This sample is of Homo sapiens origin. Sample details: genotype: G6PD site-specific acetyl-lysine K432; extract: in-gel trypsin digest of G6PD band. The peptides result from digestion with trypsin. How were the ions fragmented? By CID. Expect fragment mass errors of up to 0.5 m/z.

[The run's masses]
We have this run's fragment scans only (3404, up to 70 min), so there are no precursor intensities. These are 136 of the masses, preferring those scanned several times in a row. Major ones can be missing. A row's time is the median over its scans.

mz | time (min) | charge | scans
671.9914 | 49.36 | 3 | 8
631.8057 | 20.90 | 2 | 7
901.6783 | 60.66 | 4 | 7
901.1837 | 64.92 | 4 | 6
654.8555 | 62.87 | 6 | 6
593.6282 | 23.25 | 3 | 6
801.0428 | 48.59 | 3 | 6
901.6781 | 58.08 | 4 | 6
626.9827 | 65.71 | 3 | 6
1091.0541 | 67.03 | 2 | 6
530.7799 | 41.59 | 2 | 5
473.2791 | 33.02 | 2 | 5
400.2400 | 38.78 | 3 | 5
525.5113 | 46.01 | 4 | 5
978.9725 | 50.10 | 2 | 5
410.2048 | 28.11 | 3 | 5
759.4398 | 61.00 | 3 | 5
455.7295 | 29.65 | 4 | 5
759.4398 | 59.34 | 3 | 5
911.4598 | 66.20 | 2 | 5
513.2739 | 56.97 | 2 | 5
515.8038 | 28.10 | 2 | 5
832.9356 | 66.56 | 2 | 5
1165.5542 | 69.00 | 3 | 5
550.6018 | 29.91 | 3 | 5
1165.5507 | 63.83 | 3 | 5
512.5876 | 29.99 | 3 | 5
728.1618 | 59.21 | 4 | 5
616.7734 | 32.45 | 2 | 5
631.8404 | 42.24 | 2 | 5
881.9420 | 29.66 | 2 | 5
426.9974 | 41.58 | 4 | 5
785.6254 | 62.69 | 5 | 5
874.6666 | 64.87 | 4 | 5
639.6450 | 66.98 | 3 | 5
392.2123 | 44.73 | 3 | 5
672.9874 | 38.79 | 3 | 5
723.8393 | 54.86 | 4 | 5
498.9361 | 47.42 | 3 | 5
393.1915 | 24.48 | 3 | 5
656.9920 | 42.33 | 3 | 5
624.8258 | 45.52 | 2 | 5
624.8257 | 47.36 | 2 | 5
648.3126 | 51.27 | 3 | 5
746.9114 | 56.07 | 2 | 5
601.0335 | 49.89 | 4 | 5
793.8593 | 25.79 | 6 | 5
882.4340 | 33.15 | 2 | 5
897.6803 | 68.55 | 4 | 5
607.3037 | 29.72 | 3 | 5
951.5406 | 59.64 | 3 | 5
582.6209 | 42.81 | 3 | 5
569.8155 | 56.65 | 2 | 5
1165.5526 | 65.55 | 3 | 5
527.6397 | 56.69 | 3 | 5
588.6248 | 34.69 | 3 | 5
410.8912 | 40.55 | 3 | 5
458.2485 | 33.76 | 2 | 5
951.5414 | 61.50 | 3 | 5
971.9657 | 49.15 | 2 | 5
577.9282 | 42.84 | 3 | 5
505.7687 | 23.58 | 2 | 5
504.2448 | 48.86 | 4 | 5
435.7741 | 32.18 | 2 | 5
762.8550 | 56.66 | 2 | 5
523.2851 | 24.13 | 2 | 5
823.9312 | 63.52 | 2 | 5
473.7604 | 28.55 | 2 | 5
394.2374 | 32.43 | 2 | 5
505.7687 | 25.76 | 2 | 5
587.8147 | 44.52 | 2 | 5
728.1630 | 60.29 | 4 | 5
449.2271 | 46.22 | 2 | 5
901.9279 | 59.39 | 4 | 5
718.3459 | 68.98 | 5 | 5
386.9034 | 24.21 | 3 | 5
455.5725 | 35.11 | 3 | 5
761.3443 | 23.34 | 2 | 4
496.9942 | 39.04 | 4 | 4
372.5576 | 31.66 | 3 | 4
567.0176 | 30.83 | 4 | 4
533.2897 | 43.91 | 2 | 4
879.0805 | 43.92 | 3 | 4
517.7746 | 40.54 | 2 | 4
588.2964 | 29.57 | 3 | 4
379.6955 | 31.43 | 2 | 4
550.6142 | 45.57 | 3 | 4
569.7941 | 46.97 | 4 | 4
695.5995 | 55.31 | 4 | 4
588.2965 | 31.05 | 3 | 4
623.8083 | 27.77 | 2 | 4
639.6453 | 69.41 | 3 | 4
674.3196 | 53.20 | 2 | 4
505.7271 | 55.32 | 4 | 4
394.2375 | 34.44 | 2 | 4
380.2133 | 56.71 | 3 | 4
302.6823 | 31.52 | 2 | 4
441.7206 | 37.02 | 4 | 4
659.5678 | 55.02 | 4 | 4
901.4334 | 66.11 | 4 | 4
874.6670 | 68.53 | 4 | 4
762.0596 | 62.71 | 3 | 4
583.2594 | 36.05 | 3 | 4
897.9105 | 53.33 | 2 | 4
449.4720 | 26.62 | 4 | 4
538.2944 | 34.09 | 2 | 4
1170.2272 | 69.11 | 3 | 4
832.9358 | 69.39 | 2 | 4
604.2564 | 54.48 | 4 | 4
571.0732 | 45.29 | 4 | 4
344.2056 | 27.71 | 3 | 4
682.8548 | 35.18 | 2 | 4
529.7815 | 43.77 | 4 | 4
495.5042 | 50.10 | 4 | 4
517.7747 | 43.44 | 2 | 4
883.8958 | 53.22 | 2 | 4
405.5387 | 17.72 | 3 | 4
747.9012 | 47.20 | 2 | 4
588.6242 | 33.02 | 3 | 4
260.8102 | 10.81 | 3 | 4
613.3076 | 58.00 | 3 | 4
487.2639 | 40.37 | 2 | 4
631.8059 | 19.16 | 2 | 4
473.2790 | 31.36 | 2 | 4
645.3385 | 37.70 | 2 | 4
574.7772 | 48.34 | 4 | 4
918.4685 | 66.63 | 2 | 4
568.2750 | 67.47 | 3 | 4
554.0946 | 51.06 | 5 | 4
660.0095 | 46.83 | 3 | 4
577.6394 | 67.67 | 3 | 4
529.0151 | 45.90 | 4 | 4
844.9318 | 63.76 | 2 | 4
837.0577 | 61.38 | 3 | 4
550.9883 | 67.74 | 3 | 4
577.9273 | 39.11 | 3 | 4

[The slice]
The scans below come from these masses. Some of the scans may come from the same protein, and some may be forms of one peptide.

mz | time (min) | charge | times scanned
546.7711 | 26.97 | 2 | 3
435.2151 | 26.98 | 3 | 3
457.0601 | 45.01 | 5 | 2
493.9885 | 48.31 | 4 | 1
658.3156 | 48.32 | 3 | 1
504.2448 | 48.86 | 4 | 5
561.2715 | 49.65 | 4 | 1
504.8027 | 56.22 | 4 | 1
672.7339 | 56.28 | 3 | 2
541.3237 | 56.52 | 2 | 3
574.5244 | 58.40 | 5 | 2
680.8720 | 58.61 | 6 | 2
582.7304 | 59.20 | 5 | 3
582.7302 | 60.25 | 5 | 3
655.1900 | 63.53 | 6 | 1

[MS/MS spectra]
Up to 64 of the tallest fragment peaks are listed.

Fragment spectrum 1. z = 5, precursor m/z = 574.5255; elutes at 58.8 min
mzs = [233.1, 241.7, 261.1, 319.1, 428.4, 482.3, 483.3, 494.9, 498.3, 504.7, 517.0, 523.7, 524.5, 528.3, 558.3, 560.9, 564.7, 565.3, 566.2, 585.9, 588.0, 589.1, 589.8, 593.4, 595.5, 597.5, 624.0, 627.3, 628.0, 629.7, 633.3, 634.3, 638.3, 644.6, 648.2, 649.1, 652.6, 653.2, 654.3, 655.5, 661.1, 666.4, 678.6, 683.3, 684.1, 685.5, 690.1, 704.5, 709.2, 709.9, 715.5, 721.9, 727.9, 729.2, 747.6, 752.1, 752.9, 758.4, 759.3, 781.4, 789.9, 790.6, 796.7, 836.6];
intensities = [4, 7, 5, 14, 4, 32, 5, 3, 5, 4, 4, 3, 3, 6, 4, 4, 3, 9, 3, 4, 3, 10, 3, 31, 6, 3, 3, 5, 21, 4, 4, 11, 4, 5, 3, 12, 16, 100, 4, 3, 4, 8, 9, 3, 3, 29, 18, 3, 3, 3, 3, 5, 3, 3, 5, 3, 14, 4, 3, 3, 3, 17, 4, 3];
Labelled peaks: none
Shortlist: none found

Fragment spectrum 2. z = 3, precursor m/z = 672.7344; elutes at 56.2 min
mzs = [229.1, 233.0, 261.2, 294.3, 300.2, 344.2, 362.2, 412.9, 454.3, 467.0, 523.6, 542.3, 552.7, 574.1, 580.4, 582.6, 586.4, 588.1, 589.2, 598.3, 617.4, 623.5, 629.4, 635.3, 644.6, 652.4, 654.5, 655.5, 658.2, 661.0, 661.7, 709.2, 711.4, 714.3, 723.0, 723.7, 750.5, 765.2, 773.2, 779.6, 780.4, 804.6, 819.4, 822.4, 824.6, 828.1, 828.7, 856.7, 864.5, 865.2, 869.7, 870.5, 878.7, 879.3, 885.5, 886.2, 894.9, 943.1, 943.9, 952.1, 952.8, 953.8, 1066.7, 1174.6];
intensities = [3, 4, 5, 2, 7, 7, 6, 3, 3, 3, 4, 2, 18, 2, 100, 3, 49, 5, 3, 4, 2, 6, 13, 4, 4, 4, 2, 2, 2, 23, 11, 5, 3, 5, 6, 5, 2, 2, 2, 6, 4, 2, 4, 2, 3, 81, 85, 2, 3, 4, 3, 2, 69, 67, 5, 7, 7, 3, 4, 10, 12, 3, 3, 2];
Labelled peaks: y2 at 229.1; b2 at 261.2; b3-H2O at 344.2; b3 at 362.2; y4 at 454.3; y14^3 at 552.7; y5 at 582.6; y15^3 at 586.4; b16^3 or y16-H2O^3 at 629.4; y6 at 711.4; y12^2 at 723.0; y13^2 at 779.6; b7 at 822.4; y7 at 824.6; y14^2 at 828.1; y15^2 at 878.7; y16^2 at 952.1; y9 at 1066.7
Shortlist:
#1 IFTPLLHQIELEKPKPI, probability 99%

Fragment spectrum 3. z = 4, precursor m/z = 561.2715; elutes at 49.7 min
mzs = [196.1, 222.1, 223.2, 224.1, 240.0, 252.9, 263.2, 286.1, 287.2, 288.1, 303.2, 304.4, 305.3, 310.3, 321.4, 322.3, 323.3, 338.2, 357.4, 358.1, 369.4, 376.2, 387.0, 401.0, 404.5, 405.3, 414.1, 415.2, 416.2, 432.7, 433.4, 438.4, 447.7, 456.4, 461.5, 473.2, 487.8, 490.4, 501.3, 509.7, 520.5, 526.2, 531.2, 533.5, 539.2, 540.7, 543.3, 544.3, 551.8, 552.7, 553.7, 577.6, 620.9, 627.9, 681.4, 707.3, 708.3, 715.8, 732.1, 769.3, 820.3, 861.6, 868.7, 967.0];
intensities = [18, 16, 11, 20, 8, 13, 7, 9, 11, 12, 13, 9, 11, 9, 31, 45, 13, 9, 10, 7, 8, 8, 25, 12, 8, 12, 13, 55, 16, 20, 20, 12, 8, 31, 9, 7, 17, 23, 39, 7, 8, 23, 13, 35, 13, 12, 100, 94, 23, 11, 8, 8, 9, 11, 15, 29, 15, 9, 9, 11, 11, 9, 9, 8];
Labelled peaks: none
Shortlist: unassigned

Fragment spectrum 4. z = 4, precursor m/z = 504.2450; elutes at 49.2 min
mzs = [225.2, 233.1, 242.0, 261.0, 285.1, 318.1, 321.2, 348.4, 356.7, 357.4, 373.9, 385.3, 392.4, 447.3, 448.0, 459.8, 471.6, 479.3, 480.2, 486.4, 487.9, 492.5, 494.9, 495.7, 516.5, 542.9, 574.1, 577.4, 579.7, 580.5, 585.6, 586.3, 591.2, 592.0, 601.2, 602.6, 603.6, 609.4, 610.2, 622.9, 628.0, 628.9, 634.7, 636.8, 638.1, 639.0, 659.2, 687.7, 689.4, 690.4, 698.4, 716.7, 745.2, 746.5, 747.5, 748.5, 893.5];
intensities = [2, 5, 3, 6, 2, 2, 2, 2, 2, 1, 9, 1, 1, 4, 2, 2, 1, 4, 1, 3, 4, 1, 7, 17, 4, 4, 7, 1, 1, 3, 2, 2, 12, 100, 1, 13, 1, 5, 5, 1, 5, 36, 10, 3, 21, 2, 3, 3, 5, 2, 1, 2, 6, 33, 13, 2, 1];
Labelled peaks: y6 at 591.2; y14^2 at 638.1
Shortlist:
#1 EAGGGGVGGPGAKSAAQAAAQTNS, probability 60%
#2 anything else, probability 40%

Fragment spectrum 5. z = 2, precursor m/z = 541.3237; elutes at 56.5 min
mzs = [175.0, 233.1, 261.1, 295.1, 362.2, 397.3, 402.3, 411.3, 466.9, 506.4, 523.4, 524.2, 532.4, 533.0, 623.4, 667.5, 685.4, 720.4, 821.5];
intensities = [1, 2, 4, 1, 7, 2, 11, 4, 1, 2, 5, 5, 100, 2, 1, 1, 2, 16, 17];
Compared with scan 2, the neutral mass is about 934.55 Da lighter. Recurring here: scan 2's b2 and b3. Shifted by that mass, divided by the ion's charge: that scan's y15^2 to 411.3 (y7^2 here).
Labelled peaks: a2 at 233.1; b2 at 261.1; b3 at 362.2; y3 at 397.3; y7-H2O^2 at 402.3; y7^2 at 411.3; precursor-H2O^2 at 532.4; y5 at 623.4; b6 at 685.4; y6 at 720.4; y7 at 821.5
Shortlist:
#1 IFTPLLHQI, probability 99%

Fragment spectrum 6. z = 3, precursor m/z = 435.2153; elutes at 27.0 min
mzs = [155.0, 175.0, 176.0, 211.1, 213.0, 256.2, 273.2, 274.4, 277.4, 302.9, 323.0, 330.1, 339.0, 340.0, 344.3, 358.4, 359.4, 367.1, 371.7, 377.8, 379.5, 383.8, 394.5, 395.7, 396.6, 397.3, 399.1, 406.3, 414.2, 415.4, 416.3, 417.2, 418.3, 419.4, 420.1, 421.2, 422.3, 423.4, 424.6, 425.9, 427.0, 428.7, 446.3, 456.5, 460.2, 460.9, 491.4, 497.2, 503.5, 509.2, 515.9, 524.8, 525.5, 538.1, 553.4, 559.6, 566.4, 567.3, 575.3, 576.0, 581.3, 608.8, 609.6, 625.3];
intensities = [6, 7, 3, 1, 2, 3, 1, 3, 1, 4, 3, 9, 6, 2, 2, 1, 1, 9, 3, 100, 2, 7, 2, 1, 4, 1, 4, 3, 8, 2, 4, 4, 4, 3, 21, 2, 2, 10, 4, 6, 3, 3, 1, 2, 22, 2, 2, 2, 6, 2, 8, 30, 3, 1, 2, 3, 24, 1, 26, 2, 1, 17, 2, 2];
Labelled peaks: b2 at 155.0; y1 at 175.0; y5^2 or b4-H2O at 367.1; y9-H2O^3 at 377.8; y7^2 at 460.2; y8^2 at 524.8; y9-H2O^2 at 566.4; y9^2 at 575.3
Shortlist:
#1 GPTEADE(cam)LMKR, probability 30%
#2 GPTEAD(cam)ELMKR, probability 25%
#3 GPTEADELM(cam)KR, probability 10%
#4 GPTEADELMK(cam)R, probability 5%
#5 anything else, probability 30%
The peaks do not settle the modification site.

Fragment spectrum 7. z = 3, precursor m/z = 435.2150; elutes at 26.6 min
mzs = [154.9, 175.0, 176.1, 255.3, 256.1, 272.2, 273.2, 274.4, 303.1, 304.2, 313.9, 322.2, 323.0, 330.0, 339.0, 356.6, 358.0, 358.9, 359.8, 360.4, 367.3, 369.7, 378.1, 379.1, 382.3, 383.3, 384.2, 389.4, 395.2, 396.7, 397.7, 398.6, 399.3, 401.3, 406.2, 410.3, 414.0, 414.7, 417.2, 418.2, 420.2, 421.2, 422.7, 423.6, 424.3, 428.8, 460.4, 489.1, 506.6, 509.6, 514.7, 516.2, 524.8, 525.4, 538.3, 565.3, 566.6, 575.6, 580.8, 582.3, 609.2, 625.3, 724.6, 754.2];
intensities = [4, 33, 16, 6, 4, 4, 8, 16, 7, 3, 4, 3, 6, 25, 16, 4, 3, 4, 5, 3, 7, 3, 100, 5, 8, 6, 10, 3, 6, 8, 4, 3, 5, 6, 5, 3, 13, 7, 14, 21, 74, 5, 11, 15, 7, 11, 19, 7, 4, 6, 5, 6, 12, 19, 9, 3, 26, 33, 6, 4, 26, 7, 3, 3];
Labelled peaks: y1 at 175.0; y4^2 at 274.4; y2 at 303.1; y5^2 at 339.0; y9-H2O^3 at 378.1; y9^3 at 384.2; y3-NH3 at 417.2; y7^2 at 460.4; y8^2 at 524.8; y9^2 at 575.6
Shortlist:
#1 GPTEAD(cam)ELMKR, probability 35%
#2 GPTEADE(cam)LMKR, probability 30%
#3 GPTE(cam)ADELMKR, probability 5%
#4 anything else, probability 30%
The peaks do not settle the modification site.

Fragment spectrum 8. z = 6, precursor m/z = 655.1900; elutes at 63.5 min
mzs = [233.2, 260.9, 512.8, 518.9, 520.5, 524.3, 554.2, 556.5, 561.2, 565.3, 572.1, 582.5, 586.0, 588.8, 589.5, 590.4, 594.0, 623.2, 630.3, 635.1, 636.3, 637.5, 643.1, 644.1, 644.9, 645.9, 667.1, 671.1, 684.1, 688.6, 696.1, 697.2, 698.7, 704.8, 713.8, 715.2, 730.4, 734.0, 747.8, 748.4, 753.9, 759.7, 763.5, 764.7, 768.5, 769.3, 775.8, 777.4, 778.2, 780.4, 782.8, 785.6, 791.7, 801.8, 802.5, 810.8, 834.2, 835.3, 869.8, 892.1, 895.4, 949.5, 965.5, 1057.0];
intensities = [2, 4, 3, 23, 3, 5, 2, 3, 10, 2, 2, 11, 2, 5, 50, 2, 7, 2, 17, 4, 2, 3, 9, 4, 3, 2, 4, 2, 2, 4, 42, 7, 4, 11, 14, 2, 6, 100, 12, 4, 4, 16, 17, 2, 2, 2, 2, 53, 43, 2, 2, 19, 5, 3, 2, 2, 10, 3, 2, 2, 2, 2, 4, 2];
Labelled peaks: a2 at 233.2; y17^3 at 643.1; y13^2 at 696.1; b19-H2O^3 or b19-NH3^3 at 747.8; y14^2 at 777.4; y15^2 at 834.2
Shortlist:
#1 IFTPLLHQIELEKPKPIPYIYGSRGPTEADELMK with an M+2 precursor, probability 85%
#2 anything else, probability 15%

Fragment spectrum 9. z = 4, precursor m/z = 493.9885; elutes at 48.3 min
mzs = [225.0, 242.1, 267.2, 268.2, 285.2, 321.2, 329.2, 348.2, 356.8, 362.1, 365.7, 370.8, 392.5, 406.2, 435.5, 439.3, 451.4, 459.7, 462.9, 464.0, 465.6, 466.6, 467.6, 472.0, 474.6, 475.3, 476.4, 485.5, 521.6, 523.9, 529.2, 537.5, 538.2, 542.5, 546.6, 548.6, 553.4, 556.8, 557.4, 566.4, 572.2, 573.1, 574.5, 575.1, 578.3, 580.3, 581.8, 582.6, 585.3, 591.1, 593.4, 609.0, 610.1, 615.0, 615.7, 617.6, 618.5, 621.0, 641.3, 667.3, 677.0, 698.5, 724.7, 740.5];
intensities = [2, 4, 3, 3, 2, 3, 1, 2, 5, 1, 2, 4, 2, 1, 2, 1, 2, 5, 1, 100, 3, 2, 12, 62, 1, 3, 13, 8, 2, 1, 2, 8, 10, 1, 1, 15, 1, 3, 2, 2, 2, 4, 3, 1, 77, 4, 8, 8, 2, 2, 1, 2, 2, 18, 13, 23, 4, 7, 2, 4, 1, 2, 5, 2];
Labelled peaks: none
Shortlist: none found

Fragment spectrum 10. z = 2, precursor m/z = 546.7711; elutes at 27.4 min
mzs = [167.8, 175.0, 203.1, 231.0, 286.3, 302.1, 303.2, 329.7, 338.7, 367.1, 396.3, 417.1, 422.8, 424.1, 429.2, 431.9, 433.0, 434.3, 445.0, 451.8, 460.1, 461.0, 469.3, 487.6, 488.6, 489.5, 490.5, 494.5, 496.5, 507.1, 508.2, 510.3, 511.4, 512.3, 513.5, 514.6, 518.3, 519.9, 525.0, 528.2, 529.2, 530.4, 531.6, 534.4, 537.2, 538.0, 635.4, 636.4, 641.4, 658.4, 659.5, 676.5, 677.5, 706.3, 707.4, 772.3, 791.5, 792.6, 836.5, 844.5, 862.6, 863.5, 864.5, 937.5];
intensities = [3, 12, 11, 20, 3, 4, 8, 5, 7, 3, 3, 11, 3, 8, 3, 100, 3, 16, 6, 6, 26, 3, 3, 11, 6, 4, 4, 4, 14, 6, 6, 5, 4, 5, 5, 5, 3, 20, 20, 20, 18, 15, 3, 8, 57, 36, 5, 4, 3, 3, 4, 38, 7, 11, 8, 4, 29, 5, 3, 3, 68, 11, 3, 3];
Labelled peaks: y1 at 175.0; a2 at 203.1; b2 at 231.0; y2-NH3 at 286.3; b3 at 302.1; y2 at 303.2; b4 at 417.1; y7^2 at 431.9; y3 at 434.3; y8^2 at 496.5; b5-H2O at 528.2; y5-H2O at 658.4; y5 at 676.5; y5 iso1 at 677.5; b7-H2O at 772.3; y6 at 791.5; y6 iso1 at 792.6; y7-H2O at 844.5; y7 at 862.6; y7 iso1 at 863.5
Shortlist:
#1 TEADELMKR, probability 99%

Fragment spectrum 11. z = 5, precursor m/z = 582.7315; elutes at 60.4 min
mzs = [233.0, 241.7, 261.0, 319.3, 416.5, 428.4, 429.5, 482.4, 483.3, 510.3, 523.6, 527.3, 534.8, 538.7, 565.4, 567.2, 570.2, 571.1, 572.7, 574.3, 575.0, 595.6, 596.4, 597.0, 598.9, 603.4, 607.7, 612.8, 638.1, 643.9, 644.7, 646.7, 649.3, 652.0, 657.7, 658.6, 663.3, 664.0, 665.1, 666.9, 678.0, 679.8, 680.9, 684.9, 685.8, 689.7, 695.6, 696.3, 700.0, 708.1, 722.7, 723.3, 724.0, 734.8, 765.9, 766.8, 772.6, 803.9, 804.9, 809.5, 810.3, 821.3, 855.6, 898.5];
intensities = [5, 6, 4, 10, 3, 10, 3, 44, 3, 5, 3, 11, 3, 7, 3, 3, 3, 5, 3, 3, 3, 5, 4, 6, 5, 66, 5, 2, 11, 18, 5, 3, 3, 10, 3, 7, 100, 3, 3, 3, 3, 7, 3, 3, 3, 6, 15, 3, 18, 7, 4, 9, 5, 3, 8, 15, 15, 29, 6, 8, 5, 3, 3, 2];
Labelled peaks: y3 at 319.3; y7^2 at 428.4; y4 at 482.4; y4 iso1 at 483.3; y13-NH3^2 or y13-H2O^2 at 765.9; b19^3 at 772.6
Shortlist:
#1 IFTPLLH(cam)QIELEKPKPIPYIYGSR, probability 10%
#2 IFTPLLHQIELEK(cam)PKPIPYIYGSR, probability 10%
#3 IFTPLLHQIELE(cam)KPKPIPYIYGSR, probability 5%
#4 IFTPLLHQIE(cam)LEKPKPIPYIYGSR, probability 5%
#5 anything else, probability 70%
The peaks do not settle the modification site.

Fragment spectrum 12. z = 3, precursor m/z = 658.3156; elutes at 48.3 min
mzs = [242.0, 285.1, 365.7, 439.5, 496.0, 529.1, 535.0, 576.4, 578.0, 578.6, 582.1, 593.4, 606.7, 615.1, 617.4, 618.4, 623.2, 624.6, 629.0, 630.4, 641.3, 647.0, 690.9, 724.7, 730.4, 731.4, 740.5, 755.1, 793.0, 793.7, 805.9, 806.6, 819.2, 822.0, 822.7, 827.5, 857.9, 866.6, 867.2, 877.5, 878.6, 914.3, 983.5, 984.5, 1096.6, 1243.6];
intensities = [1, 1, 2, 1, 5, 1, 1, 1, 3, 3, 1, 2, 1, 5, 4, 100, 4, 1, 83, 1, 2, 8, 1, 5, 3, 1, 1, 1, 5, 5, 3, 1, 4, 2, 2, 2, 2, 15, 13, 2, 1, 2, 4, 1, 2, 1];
Labelled peaks: y12^2 at 724.7; y6 at 730.4; y6 iso1 at 731.4; b13^2 at 793.0
Shortlist:
#1 QQLRDAE(me)EQMHGM(ox)KNK, probability 20%
#2 QQLRDAEE(me)QMHGM(ox)KNK, probability 20%
#3 anything else, probability 60%
The peaks do not settle the modification site.

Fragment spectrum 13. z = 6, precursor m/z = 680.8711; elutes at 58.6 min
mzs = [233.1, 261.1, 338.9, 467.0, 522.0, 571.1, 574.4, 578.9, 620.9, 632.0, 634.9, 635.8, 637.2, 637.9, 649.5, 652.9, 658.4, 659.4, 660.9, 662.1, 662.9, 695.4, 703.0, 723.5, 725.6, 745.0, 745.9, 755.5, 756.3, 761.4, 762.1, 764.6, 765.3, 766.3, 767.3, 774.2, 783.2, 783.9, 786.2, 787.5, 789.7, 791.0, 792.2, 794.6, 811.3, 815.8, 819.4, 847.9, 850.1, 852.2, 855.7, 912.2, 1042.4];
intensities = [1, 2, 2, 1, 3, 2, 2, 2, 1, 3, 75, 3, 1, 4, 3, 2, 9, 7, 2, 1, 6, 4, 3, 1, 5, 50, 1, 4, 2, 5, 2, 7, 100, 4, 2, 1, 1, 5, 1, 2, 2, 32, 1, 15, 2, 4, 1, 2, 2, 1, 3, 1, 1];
Labelled peaks: y5-H2O at 658.4; y17^3 at 662.9; y20^3 at 765.3; b20^3 or y6 at 791.0; a7 at 794.6
Shortlist:
#1 IFTPLLHQIELEKPKPIPYIYGSRGPTEADELMKR, probability 90%

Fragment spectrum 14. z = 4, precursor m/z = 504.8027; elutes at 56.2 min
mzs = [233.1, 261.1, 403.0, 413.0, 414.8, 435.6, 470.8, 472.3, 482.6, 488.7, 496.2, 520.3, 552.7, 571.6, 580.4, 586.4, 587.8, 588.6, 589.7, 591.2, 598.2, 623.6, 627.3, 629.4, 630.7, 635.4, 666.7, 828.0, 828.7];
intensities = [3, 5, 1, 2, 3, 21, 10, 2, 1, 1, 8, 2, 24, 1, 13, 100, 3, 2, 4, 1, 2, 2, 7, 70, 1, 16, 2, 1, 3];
The same neutral mass as scan 2, in a different charge state and at about the same time. The peaks in common include scan 2's b2, y14^3 and y15^3.
Labelled peaks: a2 at 233.1; b2 at 261.1; y7^2 at 413.0; y14^3 at 552.7; y15-H2O^3 or y15-NH3^3 at 580.4; y15^3 at 586.4; b10-H2O^2 at 587.8; y10^2 at 598.2; b16^3 at 629.4; y16^3 at 635.4
Shortlist:
#1 IFTPLLHQIELEKPKPI, probability 99%

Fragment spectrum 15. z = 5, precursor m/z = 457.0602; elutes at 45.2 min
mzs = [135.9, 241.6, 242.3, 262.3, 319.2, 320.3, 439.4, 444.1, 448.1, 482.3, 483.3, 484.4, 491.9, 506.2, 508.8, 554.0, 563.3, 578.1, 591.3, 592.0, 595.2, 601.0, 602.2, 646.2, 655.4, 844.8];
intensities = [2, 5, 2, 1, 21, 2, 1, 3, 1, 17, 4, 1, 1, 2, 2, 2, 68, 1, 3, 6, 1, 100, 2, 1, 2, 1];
Labelled peaks: Y immonium at 135.9; y4^2 at 241.6; y3 at 319.2; y4 at 482.3; y4 iso1 at 483.3; b14^3 at 563.3; b15^3 at 601.0
Shortlist:
#1 LHQIELEKPKPIPYIYGSR, probability 99%

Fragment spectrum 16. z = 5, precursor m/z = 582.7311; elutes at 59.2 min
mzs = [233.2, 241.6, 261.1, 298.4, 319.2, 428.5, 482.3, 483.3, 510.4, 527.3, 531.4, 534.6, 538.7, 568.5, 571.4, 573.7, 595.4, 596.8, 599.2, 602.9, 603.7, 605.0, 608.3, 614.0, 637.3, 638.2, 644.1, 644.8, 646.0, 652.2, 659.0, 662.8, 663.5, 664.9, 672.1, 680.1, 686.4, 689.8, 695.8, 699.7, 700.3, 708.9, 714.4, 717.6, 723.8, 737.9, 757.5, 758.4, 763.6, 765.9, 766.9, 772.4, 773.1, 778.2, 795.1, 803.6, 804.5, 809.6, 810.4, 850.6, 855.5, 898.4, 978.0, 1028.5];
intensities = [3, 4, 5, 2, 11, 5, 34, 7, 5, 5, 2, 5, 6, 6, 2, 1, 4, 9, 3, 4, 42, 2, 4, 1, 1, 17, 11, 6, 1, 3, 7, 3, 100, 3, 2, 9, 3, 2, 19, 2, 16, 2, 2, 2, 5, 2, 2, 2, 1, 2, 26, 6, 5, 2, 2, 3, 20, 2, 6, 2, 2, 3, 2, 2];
Labelled peaks: a2 at 233.2; b2 at 261.1; y5^2 at 298.4; y3 at 319.2; y4 at 482.3; y4 iso1 at 483.3; y5 at 595.4; b10^2 at 596.8; b17-H2O^3 or b17-NH3^3 at 680.1
Shortlist:
#1 IFTPLLHQIELEK(cam)PKPIPYIYGSR, probability 20%
#2 IFTPLLHQIELE(cam)KPKPIPYIYGSR, probability 10%
#3 anything else, probability 70%
The peaks do not settle the modification site.

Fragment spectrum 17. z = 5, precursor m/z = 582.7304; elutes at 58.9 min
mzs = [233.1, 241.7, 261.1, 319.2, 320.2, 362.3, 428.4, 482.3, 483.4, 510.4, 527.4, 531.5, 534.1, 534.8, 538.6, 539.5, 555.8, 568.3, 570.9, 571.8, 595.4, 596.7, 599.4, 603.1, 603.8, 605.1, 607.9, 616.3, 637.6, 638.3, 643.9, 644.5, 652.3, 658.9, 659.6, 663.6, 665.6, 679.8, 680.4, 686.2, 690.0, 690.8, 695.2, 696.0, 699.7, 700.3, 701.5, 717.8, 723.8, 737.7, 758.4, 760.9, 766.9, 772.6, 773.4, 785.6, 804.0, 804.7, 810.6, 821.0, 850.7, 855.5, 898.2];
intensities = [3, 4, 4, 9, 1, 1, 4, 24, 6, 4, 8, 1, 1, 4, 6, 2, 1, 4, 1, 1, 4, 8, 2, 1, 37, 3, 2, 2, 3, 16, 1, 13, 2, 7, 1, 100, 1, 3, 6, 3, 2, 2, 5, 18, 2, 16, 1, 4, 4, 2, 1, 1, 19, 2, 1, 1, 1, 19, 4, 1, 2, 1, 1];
Labelled peaks: y4^2 at 241.7; b2 at 261.1; y3 at 319.2; y7^2 at 428.4; y4 at 482.3; y4 iso1 at 483.4; y5 at 595.4; b10^2 at 596.7; b11-H2O^2 at 644.5; b13^2 at 810.6
Shortlist:
#1 IFTPLLHQIELEK(cam)PKPIPYIYGSR, probability 15%
#2 IFTPLLHQIELEKPK(cam)PIPYIYGSR, probability 5%
#3 IFTPLLHQIELE(cam)KPKPIPYIYGSR, probability 5%
#4 anything else, probability 75%
The peaks do not settle the modification site.

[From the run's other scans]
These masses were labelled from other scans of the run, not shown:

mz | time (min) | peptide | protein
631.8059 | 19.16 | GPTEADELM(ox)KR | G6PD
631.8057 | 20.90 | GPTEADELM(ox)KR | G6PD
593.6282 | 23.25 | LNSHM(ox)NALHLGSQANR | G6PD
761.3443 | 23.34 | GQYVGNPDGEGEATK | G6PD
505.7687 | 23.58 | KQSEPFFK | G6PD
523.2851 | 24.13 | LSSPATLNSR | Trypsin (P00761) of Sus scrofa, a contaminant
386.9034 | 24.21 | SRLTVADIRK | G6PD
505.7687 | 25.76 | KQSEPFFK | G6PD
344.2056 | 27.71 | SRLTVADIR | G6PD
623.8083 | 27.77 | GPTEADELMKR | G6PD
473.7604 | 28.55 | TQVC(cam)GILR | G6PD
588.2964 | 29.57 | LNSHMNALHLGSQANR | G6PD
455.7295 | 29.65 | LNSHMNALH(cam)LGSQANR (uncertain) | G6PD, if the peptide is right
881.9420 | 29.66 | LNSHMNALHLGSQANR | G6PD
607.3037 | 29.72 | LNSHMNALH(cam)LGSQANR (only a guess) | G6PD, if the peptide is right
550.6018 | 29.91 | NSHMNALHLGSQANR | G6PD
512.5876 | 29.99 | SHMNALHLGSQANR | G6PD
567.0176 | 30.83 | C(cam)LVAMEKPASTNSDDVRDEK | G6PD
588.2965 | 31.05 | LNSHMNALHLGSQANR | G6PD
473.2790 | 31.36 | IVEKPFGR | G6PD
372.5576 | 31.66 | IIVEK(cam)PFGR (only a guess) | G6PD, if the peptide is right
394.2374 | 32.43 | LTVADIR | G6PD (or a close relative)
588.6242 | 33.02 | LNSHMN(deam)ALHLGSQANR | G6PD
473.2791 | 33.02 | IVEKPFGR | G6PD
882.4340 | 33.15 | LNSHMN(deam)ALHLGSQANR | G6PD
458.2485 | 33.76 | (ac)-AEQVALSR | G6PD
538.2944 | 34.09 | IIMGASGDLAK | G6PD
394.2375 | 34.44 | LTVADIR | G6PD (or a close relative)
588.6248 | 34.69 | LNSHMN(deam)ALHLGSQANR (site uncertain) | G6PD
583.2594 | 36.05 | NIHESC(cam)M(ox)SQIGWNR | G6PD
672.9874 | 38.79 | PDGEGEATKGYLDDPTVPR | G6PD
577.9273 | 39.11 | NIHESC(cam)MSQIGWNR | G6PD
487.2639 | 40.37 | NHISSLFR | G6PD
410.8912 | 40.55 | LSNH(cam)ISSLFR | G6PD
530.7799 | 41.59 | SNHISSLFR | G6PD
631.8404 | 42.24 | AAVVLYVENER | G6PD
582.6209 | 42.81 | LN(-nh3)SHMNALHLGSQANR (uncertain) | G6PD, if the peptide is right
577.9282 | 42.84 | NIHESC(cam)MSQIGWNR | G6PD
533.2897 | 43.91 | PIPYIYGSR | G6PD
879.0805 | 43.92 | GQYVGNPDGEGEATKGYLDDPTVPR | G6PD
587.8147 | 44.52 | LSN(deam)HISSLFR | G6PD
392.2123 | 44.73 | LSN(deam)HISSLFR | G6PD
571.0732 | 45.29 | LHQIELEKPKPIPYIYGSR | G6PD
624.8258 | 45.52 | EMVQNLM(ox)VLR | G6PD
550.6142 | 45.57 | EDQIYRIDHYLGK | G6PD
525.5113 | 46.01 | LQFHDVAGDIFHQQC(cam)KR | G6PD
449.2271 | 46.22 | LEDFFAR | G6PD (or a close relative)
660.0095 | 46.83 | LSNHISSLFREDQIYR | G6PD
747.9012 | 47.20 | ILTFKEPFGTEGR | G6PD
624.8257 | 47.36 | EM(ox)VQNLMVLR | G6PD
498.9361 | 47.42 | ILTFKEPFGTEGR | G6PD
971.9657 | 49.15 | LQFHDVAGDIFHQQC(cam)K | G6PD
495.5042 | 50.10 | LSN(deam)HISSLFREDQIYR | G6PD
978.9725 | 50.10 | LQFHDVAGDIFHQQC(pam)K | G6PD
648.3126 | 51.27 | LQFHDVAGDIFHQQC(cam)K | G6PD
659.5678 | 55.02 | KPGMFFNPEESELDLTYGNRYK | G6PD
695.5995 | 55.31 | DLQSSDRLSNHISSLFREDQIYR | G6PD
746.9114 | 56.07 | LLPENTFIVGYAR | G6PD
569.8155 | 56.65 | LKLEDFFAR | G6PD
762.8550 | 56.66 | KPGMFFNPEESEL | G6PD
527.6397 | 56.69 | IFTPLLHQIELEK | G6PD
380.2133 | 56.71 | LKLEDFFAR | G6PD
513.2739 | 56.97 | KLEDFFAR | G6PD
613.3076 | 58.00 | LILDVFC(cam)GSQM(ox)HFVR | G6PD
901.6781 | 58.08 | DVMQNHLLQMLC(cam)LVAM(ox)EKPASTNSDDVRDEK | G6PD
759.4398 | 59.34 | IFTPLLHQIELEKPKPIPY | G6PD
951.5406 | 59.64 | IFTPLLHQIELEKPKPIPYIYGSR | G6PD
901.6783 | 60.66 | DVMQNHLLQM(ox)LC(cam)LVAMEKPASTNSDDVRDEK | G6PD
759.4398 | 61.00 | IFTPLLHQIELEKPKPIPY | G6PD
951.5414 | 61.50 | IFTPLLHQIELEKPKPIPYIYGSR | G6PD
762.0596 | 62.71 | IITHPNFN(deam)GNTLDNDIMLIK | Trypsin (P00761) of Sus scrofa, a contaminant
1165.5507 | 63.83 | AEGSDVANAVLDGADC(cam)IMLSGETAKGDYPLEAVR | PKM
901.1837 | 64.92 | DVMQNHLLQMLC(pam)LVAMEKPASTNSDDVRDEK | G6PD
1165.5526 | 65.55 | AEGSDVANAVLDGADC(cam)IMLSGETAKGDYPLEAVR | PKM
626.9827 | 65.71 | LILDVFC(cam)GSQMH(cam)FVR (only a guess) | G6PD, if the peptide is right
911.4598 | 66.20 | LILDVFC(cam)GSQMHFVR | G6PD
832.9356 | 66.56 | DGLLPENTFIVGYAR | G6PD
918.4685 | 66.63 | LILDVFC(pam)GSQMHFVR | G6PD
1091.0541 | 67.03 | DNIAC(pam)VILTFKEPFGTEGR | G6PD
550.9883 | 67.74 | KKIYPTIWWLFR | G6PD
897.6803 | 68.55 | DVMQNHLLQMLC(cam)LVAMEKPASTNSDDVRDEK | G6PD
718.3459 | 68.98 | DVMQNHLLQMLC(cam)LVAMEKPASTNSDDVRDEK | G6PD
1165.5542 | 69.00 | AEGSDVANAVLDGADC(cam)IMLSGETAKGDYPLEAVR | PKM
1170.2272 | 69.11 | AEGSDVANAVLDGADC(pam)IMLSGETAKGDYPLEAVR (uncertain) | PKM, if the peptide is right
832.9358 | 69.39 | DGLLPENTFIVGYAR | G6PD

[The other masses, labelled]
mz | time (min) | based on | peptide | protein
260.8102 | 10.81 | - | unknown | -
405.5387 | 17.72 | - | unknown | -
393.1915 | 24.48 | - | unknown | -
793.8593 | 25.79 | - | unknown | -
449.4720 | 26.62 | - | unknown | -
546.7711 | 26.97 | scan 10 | TEADELMKR | G6PD
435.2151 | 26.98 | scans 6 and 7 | GPTEAD(cam)ELMKR (only a guess) | G6PD, if the peptide is right
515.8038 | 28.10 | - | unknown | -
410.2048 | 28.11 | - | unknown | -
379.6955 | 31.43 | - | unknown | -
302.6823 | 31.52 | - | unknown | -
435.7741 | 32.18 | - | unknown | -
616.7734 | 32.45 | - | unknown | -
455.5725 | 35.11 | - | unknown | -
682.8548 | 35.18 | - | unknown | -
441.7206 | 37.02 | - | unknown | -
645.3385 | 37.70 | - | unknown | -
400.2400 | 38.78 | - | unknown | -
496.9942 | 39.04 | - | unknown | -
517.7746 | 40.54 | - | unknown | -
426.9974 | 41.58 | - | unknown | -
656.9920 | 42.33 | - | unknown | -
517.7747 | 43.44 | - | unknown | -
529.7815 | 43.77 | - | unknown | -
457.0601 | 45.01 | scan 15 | LHQIELEKPKPIPYIYGSR | G6PD
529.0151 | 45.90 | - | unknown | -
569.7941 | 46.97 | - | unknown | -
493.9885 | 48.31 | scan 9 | unknown | -
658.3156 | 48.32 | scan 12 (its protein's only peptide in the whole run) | QQLRDAE(me)EQMHGM(ox)KNK (only a guess) | CCDC136, if the peptide is right (rests on one peptide)
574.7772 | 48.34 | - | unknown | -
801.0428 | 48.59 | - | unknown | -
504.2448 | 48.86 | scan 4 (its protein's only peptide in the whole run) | EAGGGGVGGPGAKSAAQAAAQTNS (uncertain) | SERBP1, if the peptide is right (rests on one peptide)
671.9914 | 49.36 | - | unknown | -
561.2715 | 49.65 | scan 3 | unknown | -
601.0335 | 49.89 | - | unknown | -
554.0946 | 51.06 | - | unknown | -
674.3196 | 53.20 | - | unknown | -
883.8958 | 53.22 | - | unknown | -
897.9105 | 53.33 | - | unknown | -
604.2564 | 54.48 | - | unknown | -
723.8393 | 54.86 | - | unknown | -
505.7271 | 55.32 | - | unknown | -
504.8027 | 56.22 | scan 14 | IFTPLLHQIELEKPKPI | G6PD
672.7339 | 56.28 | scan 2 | IFTPLLHQIELEKPKPI | G6PD
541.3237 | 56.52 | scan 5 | IFTPLLHQI | G6PD
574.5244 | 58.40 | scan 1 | unknown | -
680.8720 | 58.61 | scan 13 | IFTPLLHQIELEKPKPIPYIYGSRGPTEADELMKR | G6PD
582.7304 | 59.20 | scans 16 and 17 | IFTPLLHQIELEK(cam)PKPIPYIYGSR (only a guess) | G6PD, if the peptide is right
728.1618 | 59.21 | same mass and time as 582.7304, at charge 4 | IFTPLLHQIELEK(cam)PKPIPYIYGSR (only a guess) | G6PD, if the peptide is right
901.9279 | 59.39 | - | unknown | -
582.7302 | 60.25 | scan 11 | IFTPLLH(cam)QIELEKPKPIPYIYGSR (only a guess) | G6PD, if the peptide is right
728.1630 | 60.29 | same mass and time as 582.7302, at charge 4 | IFTPLLH(cam)QIELEKPKPIPYIYGSR (only a guess) | G6PD, if the peptide is right
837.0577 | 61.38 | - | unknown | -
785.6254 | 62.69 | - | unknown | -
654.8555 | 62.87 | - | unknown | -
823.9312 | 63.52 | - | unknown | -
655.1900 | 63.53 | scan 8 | IFTPLLHQIELEKPKPIPYIYGSRGPTEADELMK with an M+2 precursor | G6PD
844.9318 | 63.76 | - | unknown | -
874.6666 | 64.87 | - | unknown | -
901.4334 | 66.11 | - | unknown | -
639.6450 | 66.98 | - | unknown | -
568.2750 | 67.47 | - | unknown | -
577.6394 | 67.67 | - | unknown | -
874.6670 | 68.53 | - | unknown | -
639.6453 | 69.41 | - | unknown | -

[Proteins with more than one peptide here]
- Scans 2, 5, 8, 10, 13, 14 and 15: 6 peptides of Glucose-6-phosphate 1-dehydrogenase (G6PD, P11413). These scans cover residues 464-498 of its 515 residues. Scans 6, 7, 11, 16 and 17 may belong here too.